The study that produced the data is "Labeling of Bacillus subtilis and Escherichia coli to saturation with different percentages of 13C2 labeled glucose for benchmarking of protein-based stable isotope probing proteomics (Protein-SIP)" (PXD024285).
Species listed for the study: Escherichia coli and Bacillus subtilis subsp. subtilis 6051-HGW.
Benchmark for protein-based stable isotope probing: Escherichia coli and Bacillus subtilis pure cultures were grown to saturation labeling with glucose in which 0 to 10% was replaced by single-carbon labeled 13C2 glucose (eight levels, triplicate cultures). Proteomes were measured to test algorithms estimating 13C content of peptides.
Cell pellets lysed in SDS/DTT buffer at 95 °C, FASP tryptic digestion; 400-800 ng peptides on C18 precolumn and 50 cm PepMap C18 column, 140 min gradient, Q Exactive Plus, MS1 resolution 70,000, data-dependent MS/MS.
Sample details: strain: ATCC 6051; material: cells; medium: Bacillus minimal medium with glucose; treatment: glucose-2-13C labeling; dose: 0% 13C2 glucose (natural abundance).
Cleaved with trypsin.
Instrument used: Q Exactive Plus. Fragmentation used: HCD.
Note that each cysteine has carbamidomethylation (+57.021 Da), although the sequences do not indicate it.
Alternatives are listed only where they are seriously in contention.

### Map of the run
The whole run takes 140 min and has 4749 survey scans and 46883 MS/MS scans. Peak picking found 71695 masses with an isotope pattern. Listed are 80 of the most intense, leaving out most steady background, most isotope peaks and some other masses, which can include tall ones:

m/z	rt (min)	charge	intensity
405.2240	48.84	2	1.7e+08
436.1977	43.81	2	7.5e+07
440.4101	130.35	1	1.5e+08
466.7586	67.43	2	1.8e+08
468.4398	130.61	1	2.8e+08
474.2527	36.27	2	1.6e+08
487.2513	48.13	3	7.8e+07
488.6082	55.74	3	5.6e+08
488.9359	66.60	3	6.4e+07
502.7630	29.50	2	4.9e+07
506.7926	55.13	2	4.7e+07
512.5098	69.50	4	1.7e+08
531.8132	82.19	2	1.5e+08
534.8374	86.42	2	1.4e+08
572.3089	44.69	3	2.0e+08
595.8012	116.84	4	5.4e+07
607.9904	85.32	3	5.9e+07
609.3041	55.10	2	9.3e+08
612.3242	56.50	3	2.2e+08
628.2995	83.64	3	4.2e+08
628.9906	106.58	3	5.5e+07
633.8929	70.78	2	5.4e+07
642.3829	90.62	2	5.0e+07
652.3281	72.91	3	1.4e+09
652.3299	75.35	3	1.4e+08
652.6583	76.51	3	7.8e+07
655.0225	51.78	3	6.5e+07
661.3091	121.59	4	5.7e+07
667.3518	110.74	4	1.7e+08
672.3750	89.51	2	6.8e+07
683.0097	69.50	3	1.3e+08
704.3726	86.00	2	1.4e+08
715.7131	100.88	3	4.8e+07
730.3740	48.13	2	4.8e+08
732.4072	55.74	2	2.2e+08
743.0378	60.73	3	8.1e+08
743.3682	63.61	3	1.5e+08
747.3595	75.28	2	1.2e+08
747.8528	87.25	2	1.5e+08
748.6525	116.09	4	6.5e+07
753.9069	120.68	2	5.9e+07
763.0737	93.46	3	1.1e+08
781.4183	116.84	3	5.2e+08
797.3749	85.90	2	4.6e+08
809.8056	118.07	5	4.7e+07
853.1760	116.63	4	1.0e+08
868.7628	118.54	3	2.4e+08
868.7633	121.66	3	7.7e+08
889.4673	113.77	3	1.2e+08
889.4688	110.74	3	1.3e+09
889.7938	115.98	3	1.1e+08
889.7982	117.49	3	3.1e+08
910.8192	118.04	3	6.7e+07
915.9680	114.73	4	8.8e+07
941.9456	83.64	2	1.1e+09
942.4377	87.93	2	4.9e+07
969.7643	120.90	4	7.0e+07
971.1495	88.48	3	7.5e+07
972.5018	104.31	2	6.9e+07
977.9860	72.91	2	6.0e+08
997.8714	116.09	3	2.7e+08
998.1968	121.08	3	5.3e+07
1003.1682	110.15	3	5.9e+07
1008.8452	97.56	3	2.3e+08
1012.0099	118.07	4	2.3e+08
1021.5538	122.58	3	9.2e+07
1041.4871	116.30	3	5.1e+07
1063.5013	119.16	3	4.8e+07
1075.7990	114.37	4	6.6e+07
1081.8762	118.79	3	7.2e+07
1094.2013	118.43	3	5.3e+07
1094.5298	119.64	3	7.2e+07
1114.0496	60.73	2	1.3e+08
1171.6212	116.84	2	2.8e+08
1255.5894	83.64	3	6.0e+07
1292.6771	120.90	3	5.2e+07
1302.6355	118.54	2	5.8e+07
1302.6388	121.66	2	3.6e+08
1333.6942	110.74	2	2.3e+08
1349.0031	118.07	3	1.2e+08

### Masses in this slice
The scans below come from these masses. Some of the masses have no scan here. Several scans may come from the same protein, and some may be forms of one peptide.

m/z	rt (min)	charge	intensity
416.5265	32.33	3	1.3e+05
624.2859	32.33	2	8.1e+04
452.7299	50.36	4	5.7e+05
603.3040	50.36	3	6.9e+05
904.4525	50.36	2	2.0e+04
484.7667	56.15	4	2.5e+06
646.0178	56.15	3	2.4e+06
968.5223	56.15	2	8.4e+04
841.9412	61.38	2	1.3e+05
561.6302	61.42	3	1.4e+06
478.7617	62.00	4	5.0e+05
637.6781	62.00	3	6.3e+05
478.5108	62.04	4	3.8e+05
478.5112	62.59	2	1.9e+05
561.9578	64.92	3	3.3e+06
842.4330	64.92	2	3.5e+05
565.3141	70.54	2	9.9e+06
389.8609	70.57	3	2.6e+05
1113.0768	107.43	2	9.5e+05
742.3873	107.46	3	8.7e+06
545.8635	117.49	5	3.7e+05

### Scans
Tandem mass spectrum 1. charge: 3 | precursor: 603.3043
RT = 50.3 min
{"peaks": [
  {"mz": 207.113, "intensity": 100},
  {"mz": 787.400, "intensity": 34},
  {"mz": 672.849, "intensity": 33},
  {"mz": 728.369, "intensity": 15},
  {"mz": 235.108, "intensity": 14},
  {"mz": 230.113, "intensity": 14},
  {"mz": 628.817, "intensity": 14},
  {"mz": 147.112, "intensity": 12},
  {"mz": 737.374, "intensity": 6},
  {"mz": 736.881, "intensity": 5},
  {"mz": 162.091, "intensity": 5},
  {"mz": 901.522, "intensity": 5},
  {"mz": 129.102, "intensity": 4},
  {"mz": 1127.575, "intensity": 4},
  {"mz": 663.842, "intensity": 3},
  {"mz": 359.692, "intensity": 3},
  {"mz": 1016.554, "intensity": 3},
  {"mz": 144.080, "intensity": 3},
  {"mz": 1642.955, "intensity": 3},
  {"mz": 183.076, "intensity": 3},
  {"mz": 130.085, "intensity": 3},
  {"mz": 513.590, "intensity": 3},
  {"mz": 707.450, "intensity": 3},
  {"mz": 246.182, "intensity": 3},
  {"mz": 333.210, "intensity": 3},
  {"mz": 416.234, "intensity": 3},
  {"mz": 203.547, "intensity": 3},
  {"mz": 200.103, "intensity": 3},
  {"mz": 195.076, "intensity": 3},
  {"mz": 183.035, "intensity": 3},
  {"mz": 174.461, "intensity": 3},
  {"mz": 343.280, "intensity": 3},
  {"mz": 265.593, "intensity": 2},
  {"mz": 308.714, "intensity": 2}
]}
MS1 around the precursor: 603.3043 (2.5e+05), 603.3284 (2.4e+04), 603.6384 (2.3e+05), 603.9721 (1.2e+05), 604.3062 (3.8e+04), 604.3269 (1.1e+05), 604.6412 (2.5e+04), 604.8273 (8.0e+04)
Explained peaks: 147.112 is y1 +K | 246.182 is y2 +V | 333.210 is y3 +S | 707.450 is y6 +KVF | 901.522 is y8 +GH | 1016.554 is y9 +D | 672.849 is y12(2+) +AQE | 736.881 is y13(2+) +Q | 787.400 is y14(2+) +T | 235.108 is b2 +SF | 129.102 is y1-H2O | 130.085 is y1-NH3 | 1127.575 is y10-H2O | 628.817 is y11-NH3(2+) | 663.842 is y12-H2O(2+) | 728.369 is y13-NH3(2+) | 207.113 is a2 | 200.103 is int(QA) | 230.113 is int(TQ)
Peptide call: SFTQAQEDGHKVFSVK
Conf.: confident, 99%
Competing matches: nothing close
From: Ketol-acid reductoisomerase (NADP(+)) (ilvC, P37253)

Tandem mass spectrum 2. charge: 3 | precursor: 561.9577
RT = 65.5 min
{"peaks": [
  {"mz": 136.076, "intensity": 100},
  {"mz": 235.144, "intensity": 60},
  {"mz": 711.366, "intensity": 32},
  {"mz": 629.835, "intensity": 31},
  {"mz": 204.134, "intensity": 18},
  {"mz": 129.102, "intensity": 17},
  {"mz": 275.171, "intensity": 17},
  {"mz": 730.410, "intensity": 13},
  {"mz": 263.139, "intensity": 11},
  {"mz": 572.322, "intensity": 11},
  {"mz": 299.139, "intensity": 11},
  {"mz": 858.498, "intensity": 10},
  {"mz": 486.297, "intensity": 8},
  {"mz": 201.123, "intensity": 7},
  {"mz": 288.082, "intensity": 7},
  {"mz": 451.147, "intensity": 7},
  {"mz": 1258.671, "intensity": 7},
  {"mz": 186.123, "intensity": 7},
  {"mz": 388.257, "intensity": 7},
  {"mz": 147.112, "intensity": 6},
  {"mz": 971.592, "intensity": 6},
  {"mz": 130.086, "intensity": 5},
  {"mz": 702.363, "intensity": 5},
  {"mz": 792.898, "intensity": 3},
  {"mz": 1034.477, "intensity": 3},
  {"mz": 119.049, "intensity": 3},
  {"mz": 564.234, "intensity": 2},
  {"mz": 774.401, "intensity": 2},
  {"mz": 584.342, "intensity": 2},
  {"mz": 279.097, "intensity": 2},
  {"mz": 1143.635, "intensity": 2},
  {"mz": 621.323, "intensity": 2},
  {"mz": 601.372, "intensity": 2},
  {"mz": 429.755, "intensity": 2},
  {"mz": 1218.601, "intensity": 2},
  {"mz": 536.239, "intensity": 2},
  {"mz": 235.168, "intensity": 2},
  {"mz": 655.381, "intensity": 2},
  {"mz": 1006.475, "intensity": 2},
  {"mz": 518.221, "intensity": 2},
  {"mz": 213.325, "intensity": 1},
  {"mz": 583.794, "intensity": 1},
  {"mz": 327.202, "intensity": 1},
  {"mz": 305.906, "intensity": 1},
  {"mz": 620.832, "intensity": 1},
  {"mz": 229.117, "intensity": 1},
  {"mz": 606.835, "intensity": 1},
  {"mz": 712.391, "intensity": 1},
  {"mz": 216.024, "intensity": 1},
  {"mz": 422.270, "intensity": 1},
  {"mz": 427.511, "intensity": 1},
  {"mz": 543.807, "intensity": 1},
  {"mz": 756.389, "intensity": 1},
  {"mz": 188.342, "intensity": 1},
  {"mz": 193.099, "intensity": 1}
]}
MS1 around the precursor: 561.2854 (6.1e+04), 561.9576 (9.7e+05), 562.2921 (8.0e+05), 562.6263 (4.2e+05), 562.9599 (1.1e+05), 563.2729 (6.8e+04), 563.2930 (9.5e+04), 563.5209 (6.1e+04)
Explained peaks: 147.112 is y1 +K | 204.134 is y2 +G | 275.171 is y3 +A | 388.257 is y4 +L | 601.372 is y6 +NV | 730.410 is y7 +E | 858.498 is y8 +K | 429.755 is y8(2+) | 971.592 is y9 +I | 486.297 is y9(2+) | 543.807 is y10(2+) +D | 1143.635 is y11 +G | 572.322 is y11(2+) | 1258.671 is y12 +N[+0.9840] | 629.835 is y12(2+) | 711.366 is y13(2+) +Y | 792.898 is y14(2+) +Y | 263.139 is b2 +VY | 129.102 is y1-H2O | 130.086 is y1-NH3 | 186.123 is y2-H2O | 584.342 is y6-NH3 | 712.391 is y7-H2O | 620.832 is y12-H2O(2+) | 621.323 is y12-NH3(2+) | 702.363 is y13-H2O(2+) | 235.144 is a2 | 201.123 is int(DI-CO) | 229.117 is int(DI) | 279.097 is int(YN[+0.9840]) | 288.082 is int(N[+0.9840]GD) | 327.202 is int(NVL) | 451.147 is int(YN[+0.9840]GD) | 136.076 is imm Y
Peptide call: VYYN[+0.9840]GDIKENVLAGK
Conf.: confident, 99%
Competing matches: nothing close
From: Ketol-acid reductoisomerase (NADP(+)) (ilvC, P37253)

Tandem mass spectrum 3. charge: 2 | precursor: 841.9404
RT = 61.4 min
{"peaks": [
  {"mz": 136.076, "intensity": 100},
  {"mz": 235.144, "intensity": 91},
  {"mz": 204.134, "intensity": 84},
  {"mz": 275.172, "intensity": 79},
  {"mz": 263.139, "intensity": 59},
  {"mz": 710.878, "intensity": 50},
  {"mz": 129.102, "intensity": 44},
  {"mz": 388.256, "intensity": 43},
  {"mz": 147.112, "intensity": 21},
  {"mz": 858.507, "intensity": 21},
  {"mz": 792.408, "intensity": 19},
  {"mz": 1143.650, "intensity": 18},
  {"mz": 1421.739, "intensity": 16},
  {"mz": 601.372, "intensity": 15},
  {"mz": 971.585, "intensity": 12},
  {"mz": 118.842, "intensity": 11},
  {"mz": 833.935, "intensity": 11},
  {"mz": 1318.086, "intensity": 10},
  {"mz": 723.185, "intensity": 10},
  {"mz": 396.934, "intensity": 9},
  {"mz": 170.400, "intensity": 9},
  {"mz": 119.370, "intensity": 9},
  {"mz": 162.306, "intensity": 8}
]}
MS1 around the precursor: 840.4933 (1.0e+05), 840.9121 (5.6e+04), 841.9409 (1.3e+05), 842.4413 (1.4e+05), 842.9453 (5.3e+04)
Against scan 2, the neutral mass is about 0.99 Da lighter. Shared peaks include scan 2's y1, y2, y3, y4, y6, y8, y9 and y11. Moved by the same mass, divided by the ion's charge: scan 2's y13(2+) to 710.878, y14(2+) to 792.408.
Explained peaks: 147.112 is y1 +K | 204.134 is y2 +G | 275.172 is y3 +A | 388.256 is y4 +L | 601.372 is y6 +NV | 858.507 is y8 +KE | 971.585 is y9 +I | 1143.650 is y11 +GD | 710.878 is y13(2+) +YN | 792.408 is y14(2+) +Y | 263.139 is b2 +VY | 129.102 is y1-H2O | 235.144 is a2 | 136.076 is imm Y
Peptide call: VYYNGDIKENVLAGK
Conf.: confident, 99%
Competing matches: nothing close
From: Ketol-acid reductoisomerase (NADP(+)) (ilvC, P37253)

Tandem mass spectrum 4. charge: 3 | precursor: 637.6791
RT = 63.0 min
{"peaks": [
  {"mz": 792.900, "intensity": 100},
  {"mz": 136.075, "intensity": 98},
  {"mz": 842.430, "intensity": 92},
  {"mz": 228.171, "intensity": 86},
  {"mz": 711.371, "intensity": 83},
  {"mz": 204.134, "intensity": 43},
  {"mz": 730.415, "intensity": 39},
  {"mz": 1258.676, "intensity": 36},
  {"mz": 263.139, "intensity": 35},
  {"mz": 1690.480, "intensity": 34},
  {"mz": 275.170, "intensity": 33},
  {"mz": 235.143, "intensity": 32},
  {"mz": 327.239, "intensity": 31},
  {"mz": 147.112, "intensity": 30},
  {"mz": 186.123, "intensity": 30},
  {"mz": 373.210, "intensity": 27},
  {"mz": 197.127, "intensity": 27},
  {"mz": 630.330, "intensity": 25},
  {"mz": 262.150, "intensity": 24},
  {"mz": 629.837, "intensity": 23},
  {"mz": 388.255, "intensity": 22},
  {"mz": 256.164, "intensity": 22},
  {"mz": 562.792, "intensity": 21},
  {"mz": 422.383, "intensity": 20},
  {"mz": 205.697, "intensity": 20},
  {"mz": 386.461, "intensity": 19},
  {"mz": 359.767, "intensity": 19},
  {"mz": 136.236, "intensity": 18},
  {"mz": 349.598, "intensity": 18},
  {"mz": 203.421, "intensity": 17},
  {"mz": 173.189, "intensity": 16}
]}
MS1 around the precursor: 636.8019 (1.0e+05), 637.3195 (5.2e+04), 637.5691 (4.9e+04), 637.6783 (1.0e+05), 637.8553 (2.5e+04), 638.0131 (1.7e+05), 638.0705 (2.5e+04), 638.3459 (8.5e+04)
Relative to scan 2, the neutral mass is about 227.16 Da heavier. The peaks in common include that scan's y2, y3, y4, y7, y12, y12(2+), y13(2+) and y14(2+).
Explained peaks: 147.112 is y1 +K | 204.134 is y2 +G | 275.170 is y3 +A | 388.255 is y4 +L | 730.415 is y7 +ENV | 1258.676 is y12 | 629.837 is y12(2+) | 711.371 is y13(2+) +Y | 792.900 is y14(2+) +Y | 842.430 is y15(2+) +V | 228.171 is b2 +VK | 327.239 is b3 +V | 186.123 is y2-H2O | 235.143 is int(VY-CO) | 263.139 is int(VY) | 136.075 is imm Y
Peptide call: VKVYYN[+0.9840]GDIKENVLAGK
Conf.: probable, 90%
Competing matches: nothing close
From: Ketol-acid reductoisomerase (NADP(+)) (ilvC, P37253)

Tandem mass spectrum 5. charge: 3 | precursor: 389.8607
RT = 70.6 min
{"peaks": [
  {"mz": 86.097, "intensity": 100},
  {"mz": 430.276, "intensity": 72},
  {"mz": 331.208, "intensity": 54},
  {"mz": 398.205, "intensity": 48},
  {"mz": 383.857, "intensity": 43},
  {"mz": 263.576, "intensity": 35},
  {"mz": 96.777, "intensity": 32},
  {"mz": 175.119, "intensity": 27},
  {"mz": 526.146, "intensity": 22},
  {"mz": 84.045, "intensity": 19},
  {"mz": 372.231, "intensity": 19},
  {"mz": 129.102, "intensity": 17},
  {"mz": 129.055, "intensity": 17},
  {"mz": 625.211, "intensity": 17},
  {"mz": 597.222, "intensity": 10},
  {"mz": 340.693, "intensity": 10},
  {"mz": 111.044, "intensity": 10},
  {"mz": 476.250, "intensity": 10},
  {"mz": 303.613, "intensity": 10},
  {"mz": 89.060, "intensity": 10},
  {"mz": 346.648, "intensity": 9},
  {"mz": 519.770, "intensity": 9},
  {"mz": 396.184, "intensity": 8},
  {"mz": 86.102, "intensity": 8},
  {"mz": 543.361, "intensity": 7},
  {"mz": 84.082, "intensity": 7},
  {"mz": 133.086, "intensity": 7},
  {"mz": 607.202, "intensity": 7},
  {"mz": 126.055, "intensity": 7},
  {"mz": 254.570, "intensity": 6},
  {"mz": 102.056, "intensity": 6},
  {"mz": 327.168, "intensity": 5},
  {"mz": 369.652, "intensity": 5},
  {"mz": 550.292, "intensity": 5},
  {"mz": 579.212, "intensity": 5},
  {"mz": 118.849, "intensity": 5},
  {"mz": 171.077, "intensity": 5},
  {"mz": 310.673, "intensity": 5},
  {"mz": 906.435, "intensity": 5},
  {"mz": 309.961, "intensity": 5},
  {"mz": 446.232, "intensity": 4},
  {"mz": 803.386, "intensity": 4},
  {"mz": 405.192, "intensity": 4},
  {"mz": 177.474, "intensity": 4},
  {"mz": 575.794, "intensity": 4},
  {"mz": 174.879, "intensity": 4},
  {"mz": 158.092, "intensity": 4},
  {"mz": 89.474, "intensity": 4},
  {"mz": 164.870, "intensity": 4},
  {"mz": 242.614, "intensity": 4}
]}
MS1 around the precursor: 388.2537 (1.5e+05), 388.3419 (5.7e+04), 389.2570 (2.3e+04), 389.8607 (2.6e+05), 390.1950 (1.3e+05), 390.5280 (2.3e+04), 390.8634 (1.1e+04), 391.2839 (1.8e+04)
Explained peaks: 175.119 is y1 +R | 331.208 is y3 +GV | 430.276 is y4 +V | 543.361 is y5 +I | 398.205 is y7(2+) +D[+37.9469]V | 476.250 is y9(2+) +GV | 519.770 is y10(2+) +S | 526.146 is b5 | 625.211 is b6 +V | 158.092 is y1-NH3 | 607.202 is b6-H2O | 102.056 is a1 | 597.222 is a6 | 383.857 is parent-H2O(3+) | 84.045 is imm E-H2O | 86.097 is imm L/I
Peptide call: ESGVDVIVGVR + a calcium ion in place of two protons (+37.947 Da) (site open)
Conf.: probable, 90%
Competing matches: nothing close
From: Ketol-acid reductoisomerase (NADP(+)) (ilvC, P37253)

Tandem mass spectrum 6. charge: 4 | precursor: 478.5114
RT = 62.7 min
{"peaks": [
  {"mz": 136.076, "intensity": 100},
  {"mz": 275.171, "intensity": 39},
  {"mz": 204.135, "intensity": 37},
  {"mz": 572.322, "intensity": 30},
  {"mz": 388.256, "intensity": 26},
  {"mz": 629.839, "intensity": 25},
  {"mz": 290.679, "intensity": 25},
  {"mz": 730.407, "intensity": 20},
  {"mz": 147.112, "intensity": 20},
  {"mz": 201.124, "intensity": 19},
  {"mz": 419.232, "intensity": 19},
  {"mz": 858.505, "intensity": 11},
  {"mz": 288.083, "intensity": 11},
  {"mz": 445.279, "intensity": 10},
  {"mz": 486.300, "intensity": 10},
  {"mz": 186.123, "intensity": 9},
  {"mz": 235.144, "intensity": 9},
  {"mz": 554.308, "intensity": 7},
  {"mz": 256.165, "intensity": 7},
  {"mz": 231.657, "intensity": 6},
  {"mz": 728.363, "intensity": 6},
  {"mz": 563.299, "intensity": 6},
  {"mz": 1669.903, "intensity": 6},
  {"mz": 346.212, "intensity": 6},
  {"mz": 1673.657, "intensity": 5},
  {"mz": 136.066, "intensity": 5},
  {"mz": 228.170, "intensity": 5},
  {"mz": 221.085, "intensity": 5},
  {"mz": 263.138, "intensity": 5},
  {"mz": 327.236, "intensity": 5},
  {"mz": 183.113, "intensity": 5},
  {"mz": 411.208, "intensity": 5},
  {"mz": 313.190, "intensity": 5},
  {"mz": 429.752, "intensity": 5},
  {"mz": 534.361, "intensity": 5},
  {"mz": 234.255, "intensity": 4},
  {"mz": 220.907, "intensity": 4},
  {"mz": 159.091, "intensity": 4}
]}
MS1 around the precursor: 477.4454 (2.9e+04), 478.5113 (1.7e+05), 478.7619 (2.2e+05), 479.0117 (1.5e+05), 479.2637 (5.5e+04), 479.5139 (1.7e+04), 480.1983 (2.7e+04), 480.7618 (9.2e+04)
The same neutral mass as scan 4, in a different charge state and at about the same time. The peaks in common include that scan's b2, b3, y1, y2, y3, y4, y7 and y12(2+).
Explained peaks: 147.112 is y1 +K | 204.135 is y2 +G | 275.171 is y3 +A | 388.256 is y4 +L | 730.407 is y7 +ENV | 858.505 is y8 +K | 429.752 is y8(2+) | 486.300 is y9(2+) +I | 572.322 is y11(2+) +GD | 629.839 is y12(2+) +N[+0.9840] | 228.170 is b2 +VK | 327.236 is b3 +V | 186.123 is y2-H2O | 235.144 is int(VY-CO) | 263.138 is int(VY) | 288.083 is int(N[+0.9840]GD) | 136.076 is imm Y
Peptide call: VKVYYN[+0.9840]GDIKENVLAGK
Conf.: probable, 90%
Competing matches: nothing close
From: Ketol-acid reductoisomerase (NADP(+)) (ilvC, P37253)

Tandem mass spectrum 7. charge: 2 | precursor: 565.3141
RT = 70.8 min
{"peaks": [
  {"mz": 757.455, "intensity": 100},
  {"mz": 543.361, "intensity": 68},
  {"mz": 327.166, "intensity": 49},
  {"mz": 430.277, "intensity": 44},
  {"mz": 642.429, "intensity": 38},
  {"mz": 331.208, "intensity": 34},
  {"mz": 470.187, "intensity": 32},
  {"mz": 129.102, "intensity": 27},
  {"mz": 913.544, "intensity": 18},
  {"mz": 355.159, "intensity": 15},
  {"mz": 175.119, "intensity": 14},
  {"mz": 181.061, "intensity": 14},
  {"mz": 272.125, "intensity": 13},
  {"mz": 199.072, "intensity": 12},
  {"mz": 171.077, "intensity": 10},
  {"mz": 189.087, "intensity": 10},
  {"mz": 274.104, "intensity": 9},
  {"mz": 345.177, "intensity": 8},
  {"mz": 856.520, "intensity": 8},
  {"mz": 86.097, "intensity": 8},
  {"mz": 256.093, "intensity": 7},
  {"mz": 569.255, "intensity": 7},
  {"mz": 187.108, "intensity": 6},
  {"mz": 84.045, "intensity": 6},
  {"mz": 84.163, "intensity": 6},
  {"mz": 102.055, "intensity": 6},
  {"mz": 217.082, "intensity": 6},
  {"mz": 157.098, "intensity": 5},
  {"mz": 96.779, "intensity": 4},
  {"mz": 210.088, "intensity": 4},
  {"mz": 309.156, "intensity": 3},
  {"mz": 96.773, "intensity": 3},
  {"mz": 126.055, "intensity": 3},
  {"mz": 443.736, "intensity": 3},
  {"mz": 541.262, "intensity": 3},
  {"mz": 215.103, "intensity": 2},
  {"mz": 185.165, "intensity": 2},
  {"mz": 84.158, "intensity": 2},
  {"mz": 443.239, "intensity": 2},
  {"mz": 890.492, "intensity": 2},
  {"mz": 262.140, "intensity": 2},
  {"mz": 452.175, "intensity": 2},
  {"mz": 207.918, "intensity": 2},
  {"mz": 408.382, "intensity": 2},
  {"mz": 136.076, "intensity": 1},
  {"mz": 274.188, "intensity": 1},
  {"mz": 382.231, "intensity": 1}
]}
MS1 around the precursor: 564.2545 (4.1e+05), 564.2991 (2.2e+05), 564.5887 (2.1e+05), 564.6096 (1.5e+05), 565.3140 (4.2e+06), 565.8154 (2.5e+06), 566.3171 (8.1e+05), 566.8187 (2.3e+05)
Compared with scan 5, this peptide measures about 37.95 Da lighter. Shared peaks include scan 5's y1, y3, y4 and y5.
Explained peaks: 175.119 is y1 +R | 274.188 is y2 +V | 331.208 is y3 +G | 430.277 is y4 +V | 543.361 is y5 +I | 642.429 is y6 +V | 757.455 is y7 +D | 856.520 is y8 +V | 913.544 is y9 +G | 217.082 is b2 +ES | 274.104 is b3 +G | 199.072 is b2-H2O | 256.093 is b3-H2O | 355.159 is b4-H2O | 470.187 is b5-H2O | 569.255 is b6-H2O | 102.055 is a1 | 189.087 is a2 | 129.102 is int(GV-CO) | 157.098 is int(GV) | 187.108 is int(VD-CO) | 215.103 is int(VD) | 272.125 is int(GVD) | 84.045 is imm E-H2O | 86.097 is imm L/I
Peptide call: ESGVDVIVGVR
Conf.: confident, 99%
Competing matches: nothing close
From: Ketol-acid reductoisomerase (NADP(+)) (ilvC, P37253)

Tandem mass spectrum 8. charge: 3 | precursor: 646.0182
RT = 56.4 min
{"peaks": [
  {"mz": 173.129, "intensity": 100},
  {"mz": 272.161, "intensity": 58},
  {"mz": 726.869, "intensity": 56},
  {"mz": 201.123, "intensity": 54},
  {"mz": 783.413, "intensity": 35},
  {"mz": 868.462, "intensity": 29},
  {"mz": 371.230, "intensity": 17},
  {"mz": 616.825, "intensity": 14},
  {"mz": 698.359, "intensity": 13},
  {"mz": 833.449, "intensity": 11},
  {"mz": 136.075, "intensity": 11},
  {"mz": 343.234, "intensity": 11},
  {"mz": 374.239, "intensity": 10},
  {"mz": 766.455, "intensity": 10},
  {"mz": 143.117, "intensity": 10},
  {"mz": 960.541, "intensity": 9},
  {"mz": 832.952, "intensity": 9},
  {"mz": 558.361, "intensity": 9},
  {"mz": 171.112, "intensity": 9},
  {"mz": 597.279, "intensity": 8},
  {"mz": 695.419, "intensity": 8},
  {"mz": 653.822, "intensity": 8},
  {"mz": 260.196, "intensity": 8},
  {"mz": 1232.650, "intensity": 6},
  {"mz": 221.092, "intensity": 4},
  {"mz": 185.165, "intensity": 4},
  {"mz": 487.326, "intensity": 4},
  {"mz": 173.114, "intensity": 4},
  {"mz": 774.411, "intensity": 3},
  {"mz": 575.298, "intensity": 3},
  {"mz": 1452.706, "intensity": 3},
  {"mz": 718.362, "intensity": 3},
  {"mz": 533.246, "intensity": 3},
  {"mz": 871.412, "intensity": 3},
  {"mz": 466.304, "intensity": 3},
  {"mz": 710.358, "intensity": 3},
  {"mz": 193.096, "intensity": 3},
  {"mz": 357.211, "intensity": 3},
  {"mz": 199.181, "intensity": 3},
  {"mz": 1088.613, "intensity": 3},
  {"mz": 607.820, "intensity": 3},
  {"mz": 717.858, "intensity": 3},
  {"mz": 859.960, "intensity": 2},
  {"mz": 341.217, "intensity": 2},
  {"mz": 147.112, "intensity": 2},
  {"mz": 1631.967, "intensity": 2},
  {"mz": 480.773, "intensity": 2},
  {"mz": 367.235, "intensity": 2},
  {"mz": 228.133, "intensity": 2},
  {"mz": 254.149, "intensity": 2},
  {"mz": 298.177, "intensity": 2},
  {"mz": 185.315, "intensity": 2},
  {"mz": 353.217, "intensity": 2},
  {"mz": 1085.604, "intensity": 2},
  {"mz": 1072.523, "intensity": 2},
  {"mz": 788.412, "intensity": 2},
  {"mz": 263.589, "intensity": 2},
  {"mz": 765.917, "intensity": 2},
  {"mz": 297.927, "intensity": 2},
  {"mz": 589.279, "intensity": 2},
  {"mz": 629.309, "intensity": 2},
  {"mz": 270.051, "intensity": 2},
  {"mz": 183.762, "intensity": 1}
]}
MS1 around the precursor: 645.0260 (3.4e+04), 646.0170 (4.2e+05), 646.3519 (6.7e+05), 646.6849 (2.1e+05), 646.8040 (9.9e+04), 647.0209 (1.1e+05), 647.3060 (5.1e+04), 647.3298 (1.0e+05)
Explained peaks: 147.112 is y1 +K | 260.196 is y2 +L | 374.239 is y3 +N | 487.326 is y4 +L | 558.361 is y5 +A | 695.419 is y6 +H | 766.455 is y7 +A | 960.541 is y9 +GH | 480.773 is y9(2+) | 1088.613 is y10 +Q | 1232.650 is y12 +GS | 616.825 is y12(2+) | 698.359 is y13(2+) +Y | 726.869 is y14(2+) +G | 783.413 is y15(2+) +I | 832.952 is y16(2+) +V | 868.462 is y17(2+) +A | 201.123 is b2 +TV | 272.161 is b3 +A | 371.230 is b4 +V | 357.211 is y3-NH3 | 607.820 is y12-H2O(2+) | 717.858 is y14-H2O(2+) | 718.362 is y14-NH3(2+) | 774.411 is y15-H2O(2+) | 859.960 is y17-NH3(2+) | 254.149 is b3-H2O | 353.217 is b4-H2O | 466.304 is b5-H2O | 173.129 is a2 | 343.234 is a4 | 143.117 is int(VA-CO) | 171.112 is int(VA) | 193.096 is int(GY-CO) | 221.092 is int(GY) | 228.133 is int(LN) | 341.217 is int(LNL) | 136.075 is imm Y | 833.449 is y16(2+) M+1
Peptide call: TVAVIGYGSQGHAHALNLK
Conf.: confident, 99%
Competing matches: nothing close
From: Ketol-acid reductoisomerase (NADP(+)) (ilvC, P37253)

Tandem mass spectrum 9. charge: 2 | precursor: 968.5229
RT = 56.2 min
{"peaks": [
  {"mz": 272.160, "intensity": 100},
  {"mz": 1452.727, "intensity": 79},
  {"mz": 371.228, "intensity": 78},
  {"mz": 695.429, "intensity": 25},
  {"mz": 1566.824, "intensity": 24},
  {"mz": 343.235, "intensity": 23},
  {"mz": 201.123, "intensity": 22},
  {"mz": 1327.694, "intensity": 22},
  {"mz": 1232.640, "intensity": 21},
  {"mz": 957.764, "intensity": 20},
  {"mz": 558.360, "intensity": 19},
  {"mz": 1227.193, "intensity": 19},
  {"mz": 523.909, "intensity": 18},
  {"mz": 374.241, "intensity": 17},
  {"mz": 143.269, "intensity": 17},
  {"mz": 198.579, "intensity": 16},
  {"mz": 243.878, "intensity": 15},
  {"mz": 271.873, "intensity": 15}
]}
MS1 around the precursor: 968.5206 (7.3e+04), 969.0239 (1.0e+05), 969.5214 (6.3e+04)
The same neutral mass as scan 8, at another charge and at about the same time. Shared peaks include scan 8's b2, b3, b4, y3, y5 and y12.
Explained peaks: 374.241 is y3 +NLK | 558.360 is y5 +AL | 1232.640 is y12 | 1452.727 is y14 +GY | 201.123 is b2 +TV | 272.160 is b3 +A | 371.228 is b4 +V | 343.235 is a4
Peptide call: TVAVIGYGSQGHAHALNLK
Conf.: probable, 90%
Competing matches: nothing close
From: Ketol-acid reductoisomerase (NADP(+)) (ilvC, P37253)

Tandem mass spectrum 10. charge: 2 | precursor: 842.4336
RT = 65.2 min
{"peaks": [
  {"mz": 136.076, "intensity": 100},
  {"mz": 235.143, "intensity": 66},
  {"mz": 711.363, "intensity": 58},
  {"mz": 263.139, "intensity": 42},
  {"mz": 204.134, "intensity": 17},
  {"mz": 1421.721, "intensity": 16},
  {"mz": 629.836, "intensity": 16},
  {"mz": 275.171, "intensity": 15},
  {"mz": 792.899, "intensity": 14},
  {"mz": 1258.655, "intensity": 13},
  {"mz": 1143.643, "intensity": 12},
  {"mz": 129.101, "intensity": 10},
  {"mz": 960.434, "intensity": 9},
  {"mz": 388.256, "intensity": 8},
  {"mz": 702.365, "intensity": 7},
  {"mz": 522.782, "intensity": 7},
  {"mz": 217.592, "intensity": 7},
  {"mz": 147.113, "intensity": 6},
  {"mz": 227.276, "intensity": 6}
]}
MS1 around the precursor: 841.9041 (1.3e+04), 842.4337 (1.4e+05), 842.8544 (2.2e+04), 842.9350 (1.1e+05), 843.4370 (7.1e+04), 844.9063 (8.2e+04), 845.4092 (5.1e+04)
The same neutral mass as scan 2, at another charge and at about the same time. The peaks in common include scan 2's y2, y3, y4, y11, y12, y12(2+), y13(2+) and y14(2+).
Explained peaks: 147.113 is y1 +K | 204.134 is y2 +G | 275.171 is y3 +A | 388.256 is y4 +L | 1143.643 is y11 | 1258.655 is y12 +N[+0.9840] | 629.836 is y12(2+) | 1421.721 is y13 +Y | 711.363 is y13(2+) | 792.899 is y14(2+) +Y | 263.139 is b2 +VY | 129.101 is y1-H2O | 702.365 is y13-H2O(2+) | 235.143 is a2 | 136.076 is imm Y
Peptide call: VYYN[+0.9840]GDIKENVLAGK
Conf.: probable, 95%
Competing matches: nothing close
From: Ketol-acid reductoisomerase (NADP(+)) (ilvC, P37253)

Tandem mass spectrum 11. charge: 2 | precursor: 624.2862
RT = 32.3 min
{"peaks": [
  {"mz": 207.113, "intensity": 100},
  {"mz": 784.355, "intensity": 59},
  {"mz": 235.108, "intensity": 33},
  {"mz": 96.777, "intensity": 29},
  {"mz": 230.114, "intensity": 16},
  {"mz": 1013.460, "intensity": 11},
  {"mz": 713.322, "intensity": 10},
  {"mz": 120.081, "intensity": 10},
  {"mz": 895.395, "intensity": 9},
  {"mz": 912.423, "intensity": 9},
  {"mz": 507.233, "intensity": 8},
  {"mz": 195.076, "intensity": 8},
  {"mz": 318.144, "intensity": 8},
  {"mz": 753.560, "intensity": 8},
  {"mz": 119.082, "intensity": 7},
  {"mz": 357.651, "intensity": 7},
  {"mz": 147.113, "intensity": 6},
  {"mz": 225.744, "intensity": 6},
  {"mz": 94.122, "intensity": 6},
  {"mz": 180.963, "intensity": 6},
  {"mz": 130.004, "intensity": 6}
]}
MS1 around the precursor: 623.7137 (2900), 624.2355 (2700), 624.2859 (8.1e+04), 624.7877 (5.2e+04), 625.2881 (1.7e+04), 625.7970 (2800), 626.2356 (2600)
Relative to scan 1, this peptide measures about 560.33 Da lighter. Recurring here: scan 1's b2 and y1. Moved by the same mass, divided by the ion's charge: that scan's y14(2+) to 507.233 (y9(2+) here).
Explained peaks: 147.113 is y1 +K | 713.322 is y6 | 784.355 is y7 +A | 912.423 is y8 +Q | 1013.460 is y9 +T | 507.233 is y9(2+) | 235.108 is b2 +SF | 895.395 is y8-NH3 | 318.144 is b3-H2O | 207.113 is a2 | 230.114 is int(TQ) | 120.081 is imm F
Peptide call: SFTQAQEDGHK
Conf.: confident, 99%
Competing matches: nothing close
From: Ketol-acid reductoisomerase (NADP(+)) (ilvC, P37253)

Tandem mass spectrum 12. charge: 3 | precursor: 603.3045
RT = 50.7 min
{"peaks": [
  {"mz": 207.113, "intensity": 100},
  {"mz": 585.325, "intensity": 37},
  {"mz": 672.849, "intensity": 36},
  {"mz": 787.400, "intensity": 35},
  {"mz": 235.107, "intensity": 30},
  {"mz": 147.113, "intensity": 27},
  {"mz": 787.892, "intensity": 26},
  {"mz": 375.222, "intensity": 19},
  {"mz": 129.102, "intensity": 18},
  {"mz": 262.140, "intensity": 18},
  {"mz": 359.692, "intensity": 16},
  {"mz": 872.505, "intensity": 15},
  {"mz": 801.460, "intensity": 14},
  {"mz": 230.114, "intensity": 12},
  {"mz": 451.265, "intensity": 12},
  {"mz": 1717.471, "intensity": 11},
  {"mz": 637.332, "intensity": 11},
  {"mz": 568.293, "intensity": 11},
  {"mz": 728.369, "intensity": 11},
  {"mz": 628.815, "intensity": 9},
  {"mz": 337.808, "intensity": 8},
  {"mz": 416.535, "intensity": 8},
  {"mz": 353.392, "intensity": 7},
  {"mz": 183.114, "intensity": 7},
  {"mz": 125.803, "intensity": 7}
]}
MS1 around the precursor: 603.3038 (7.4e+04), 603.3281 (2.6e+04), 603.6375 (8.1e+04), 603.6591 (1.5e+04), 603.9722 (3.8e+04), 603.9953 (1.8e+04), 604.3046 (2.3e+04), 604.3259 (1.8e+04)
Same precursor as scan 1 and at about the same time. Shared peaks include scan 1's b2, y1, y12(2+) and y14(2+).
Explained peaks: 147.113 is y1 +K | 451.265 is y8(2+) | 637.332 is y11(2+) +QED | 672.849 is y12(2+) +A | 787.400 is y14(2+) +TQ | 235.107 is b2 +SF | 129.102 is y1-H2O | 628.815 is y11-NH3(2+) | 728.369 is y13-NH3(2+) | 207.113 is a2 | 230.114 is int(TQ)
Peptide call: SFTQAQEDGHKVFSVK
Conf.: probable, 90%
Competing matches: nothing close
From: Ketol-acid reductoisomerase (NADP(+)) (ilvC, P37253)

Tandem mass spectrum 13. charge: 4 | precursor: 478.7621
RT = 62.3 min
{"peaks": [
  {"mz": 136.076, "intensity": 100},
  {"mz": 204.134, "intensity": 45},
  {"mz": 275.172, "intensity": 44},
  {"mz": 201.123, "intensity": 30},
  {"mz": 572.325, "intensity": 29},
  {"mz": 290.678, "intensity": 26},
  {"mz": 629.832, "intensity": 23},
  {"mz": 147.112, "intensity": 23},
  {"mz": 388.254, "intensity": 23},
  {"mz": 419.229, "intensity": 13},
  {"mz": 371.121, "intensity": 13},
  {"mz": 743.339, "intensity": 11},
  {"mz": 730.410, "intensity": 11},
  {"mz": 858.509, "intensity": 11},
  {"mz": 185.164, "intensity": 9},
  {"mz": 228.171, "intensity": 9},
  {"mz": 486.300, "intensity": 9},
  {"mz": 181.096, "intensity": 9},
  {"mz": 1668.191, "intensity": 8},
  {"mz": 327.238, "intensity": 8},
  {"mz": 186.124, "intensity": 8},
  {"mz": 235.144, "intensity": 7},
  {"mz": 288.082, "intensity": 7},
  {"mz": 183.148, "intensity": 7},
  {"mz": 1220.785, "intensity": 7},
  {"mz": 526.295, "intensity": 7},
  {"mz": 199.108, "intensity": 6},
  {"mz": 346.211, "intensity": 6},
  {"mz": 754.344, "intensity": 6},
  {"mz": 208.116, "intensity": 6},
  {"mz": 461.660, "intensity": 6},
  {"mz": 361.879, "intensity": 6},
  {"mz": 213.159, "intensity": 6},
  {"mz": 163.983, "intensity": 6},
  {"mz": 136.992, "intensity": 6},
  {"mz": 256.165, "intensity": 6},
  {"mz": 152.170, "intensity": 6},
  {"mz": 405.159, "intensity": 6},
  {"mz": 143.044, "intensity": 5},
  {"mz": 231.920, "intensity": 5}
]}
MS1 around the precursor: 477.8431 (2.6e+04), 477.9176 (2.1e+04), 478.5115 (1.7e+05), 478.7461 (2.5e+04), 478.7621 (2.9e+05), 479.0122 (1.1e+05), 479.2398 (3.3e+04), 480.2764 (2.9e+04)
Explained peaks: 147.112 is y1 +K | 204.134 is y2 +G | 275.172 is y3 +A | 388.254 is y4 +L | 730.410 is y7 +ENV | 858.509 is y8 +K | 486.300 is y9(2+) +I | 572.325 is y11(2+) +GD | 629.832 is y12(2+) +N[+0.9840] | 228.171 is b2 +VK | 327.238 is b3 +V | 186.124 is y2-H2O | 185.164 is int(VL-CO) | 213.159 is int(VL) | 288.082 is int(N[+0.9840]GD) | 136.076 is imm Y
Peptide call: VKVYYN[+0.9840]GDIKENVLAGK picked at isotope +1
Conf.: probable, 90%
Competing matches: nothing close
From: Ketol-acid reductoisomerase (NADP(+)) (ilvC, P37253)

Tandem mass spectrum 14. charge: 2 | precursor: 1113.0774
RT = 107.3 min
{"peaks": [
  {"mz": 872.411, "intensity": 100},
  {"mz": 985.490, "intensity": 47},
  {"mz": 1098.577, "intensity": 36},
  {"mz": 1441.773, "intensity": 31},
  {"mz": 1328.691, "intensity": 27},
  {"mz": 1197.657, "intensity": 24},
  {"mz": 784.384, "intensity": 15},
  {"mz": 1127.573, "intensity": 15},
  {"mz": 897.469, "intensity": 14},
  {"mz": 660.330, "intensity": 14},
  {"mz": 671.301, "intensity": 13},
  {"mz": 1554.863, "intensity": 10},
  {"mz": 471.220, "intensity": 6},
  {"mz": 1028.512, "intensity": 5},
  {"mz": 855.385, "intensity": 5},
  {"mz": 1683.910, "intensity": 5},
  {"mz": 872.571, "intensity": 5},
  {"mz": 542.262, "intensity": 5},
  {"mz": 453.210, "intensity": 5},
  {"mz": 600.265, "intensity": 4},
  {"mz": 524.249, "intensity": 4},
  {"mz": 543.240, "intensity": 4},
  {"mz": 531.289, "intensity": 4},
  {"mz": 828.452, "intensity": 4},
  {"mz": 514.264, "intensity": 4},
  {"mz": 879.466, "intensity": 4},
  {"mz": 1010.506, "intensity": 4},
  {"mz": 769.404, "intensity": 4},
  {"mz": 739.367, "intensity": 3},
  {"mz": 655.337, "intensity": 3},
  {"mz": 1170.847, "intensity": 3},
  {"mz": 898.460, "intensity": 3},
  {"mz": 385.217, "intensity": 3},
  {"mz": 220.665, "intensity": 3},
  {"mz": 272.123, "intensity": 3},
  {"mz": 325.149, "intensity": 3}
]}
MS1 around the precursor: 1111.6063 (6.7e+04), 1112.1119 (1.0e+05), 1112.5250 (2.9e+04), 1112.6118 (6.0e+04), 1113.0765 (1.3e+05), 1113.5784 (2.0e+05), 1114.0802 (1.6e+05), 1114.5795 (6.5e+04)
Explained peaks: 531.289 is y4 | 660.330 is y5 +E | 872.411 is y7 +PD | 985.490 is y8 +L | 1098.577 is y9 +L | 1197.657 is y10 +V | 1328.691 is y11 +M | 1441.773 is y12 +I | 1554.863 is y13 +I | 1683.910 is y14 +E | 272.123 is b3 +EAA | 471.220 is b5 +AQ | 542.262 is b6 +A | 671.301 is b7 +E | 784.384 is b8 +I | 897.469 is b9 +I | 1028.512 is b10 +M | 1127.573 is b11 +V | 385.217 is y3-H2O | 514.264 is y4-NH3 | 855.385 is y7-NH3 | 325.149 is b4-H2O | 453.210 is b5-H2O | 524.249 is b6-H2O | 879.466 is b9-H2O | 1010.506 is b10-H2O
Peptide call: EAAAQAEIIMVLLPDEQQQK
Conf.: confident, 99%
Competing matches: nothing close
From: Ketol-acid reductoisomerase (NADP(+)) (ilvC, P37253)

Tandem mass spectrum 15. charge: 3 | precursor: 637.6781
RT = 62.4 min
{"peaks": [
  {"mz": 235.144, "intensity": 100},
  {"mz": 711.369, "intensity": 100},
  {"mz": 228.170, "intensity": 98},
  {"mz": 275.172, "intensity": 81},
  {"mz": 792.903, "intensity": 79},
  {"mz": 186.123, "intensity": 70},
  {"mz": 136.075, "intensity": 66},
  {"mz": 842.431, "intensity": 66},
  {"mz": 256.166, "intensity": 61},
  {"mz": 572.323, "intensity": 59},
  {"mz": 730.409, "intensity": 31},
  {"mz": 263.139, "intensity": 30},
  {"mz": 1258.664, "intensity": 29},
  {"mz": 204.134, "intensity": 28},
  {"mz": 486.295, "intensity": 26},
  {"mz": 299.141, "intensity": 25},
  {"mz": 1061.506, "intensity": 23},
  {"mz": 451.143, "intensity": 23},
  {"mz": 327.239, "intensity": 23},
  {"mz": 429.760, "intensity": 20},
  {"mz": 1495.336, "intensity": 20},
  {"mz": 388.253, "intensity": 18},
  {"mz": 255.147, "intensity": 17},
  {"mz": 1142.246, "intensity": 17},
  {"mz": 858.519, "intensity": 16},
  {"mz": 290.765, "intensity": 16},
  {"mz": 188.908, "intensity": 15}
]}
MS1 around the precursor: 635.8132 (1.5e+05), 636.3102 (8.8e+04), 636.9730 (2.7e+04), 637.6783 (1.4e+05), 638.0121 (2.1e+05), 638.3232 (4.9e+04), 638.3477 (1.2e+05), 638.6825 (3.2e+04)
Same precursor as scan 4. Shared peaks include that scan's y2, y3, y4, y7, y12, y13(2+), y14(2+) and y15(2+).
Explained peaks: 204.134 is y2 +GK | 275.172 is y3 +A | 388.253 is y4 +L | 730.409 is y7 +ENV | 429.760 is y8(2+) +K | 486.295 is y9(2+) +I | 572.323 is y11(2+) +GD | 1258.664 is y12 +N[+0.9840] | 711.369 is y13(2+) +Y | 792.903 is y14(2+) +Y | 842.431 is y15(2+) +V | 228.170 is b2 +VK | 327.239 is b3 +V | 186.123 is y2-H2O | 235.144 is int(VY-CO) | 263.139 is int(VY) | 451.143 is int(YN[+0.9840]GD) | 136.075 is imm Y
Peptide call: VKVYYN[+0.9840]GDIKENVLAGK
Conf.: confident, 99%
Competing matches: nothing close
From: Ketol-acid reductoisomerase (NADP(+)) (ilvC, P37253)

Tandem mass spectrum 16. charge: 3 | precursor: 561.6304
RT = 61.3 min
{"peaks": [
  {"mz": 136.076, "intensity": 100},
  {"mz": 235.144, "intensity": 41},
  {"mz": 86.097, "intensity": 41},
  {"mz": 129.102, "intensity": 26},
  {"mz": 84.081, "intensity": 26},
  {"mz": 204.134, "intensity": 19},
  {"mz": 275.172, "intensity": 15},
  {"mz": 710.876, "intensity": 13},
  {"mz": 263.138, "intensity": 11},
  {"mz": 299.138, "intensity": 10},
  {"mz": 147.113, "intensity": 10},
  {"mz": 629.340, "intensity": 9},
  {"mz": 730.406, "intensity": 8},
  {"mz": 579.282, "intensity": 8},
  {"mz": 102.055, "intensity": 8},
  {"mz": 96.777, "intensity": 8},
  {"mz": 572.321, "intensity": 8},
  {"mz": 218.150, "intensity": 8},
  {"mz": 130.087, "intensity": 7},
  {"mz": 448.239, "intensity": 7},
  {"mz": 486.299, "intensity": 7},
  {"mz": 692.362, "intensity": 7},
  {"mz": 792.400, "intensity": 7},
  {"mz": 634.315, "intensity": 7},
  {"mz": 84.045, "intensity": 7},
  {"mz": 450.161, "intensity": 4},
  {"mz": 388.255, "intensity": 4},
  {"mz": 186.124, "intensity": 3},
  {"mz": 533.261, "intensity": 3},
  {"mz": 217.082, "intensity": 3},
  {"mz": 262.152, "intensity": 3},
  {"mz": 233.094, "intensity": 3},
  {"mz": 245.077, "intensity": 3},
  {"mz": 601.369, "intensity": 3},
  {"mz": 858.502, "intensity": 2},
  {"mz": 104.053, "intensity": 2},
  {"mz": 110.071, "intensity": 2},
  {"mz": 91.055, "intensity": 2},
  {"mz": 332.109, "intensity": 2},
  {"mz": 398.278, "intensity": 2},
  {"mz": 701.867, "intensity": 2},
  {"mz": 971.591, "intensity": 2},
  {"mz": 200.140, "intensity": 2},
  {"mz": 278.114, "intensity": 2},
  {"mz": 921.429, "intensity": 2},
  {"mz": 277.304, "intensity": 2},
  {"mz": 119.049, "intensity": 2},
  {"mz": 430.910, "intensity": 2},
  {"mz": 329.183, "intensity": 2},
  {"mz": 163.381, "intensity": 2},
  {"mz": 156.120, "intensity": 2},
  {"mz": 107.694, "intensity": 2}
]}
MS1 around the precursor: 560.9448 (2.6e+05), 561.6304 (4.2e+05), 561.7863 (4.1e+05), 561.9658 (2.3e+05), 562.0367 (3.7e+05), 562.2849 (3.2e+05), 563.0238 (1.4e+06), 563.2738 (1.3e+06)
The same neutral mass as scan 3, in a different charge state and at about the same time. Recurring here: that scan's y2, y3, y4, y6, y8, y9, y13(2+) and y14(2+).
Explained peaks: 147.113 is y1 +K | 204.134 is y2 +G | 275.172 is y3 +A | 388.255 is y4 +L | 601.369 is y6 +NV | 730.406 is y7 +E | 858.502 is y8 +K | 971.591 is y9 +I | 486.299 is y9(2+) | 572.321 is y11(2+) +GD | 629.340 is y12(2+) +N | 710.876 is y13(2+) +Y | 792.400 is y14(2+) +Y | 263.138 is b2 +VY | 129.102 is y1-H2O | 130.087 is y1-NH3 | 186.124 is y2-H2O | 701.867 is y13-H2O(2+) | 235.144 is a2 | 278.114 is int(YN) | 450.161 is int(YNGD) | 84.045 is imm E-H2O | 84.081 is imm K-NH3 | 86.097 is imm L/I | 102.055 is imm E | 136.076 is imm Y
Peptide call: VYYNGDIKENVLAGK
Conf.: confident, 99%
Competing matches: nothing close
From: Ketol-acid reductoisomerase (NADP(+)) (ilvC, P37253)

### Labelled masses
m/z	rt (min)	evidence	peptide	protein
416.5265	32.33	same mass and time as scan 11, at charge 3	SFTQAQEDGHK	ilvC
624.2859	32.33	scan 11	SFTQAQEDGHK	ilvC
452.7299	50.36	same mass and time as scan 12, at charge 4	SFTQAQEDGHKVFSVK	ilvC
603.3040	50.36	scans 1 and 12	SFTQAQEDGHKVFSVK	ilvC
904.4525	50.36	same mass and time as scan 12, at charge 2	SFTQAQEDGHKVFSVK	ilvC
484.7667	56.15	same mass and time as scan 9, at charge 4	TVAVIGYGSQGHAHALNLK	ilvC
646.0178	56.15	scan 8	TVAVIGYGSQGHAHALNLK	ilvC
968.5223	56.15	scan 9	TVAVIGYGSQGHAHALNLK	ilvC
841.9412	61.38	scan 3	VYYNGDIKENVLAGK	ilvC
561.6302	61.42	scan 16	VYYNGDIKENVLAGK	ilvC
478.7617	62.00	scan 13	VKVYYN[+0.9840]GDIKENVLAGK picked at isotope +1	ilvC
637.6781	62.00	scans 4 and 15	VKVYYN[+0.9840]GDIKENVLAGK	ilvC
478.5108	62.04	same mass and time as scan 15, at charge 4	VKVYYN[+0.9840]GDIKENVLAGK	ilvC
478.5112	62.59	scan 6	VKVYYN[+0.9840]GDIKENVLAGK	ilvC
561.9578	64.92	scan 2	VYYN[+0.9840]GDIKENVLAGK	ilvC
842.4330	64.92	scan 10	VYYN[+0.9840]GDIKENVLAGK	ilvC
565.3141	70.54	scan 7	ESGVDVIVGVR	ilvC
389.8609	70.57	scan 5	ESGVDVIVGVR plus a calcium ion in place of two protons (+37.947 Da), site not determined	ilvC
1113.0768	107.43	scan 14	EAAAQAEIIMVLLPDEQQQK	ilvC
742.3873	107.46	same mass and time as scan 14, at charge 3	EAAAQAEIIMVLLPDEQQQK	ilvC
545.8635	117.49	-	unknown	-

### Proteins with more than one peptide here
- Scans 1, 2, 3, 4, 5, 6, 7, 8, 9, 10, 11, 12, 13, 14, 15 and 16: 7 peptides of Ketol-acid reductoisomerase (NADP(+)) (ilvC, P37253). These scans cover residues 2-48 and 52-87 of its 342 residues.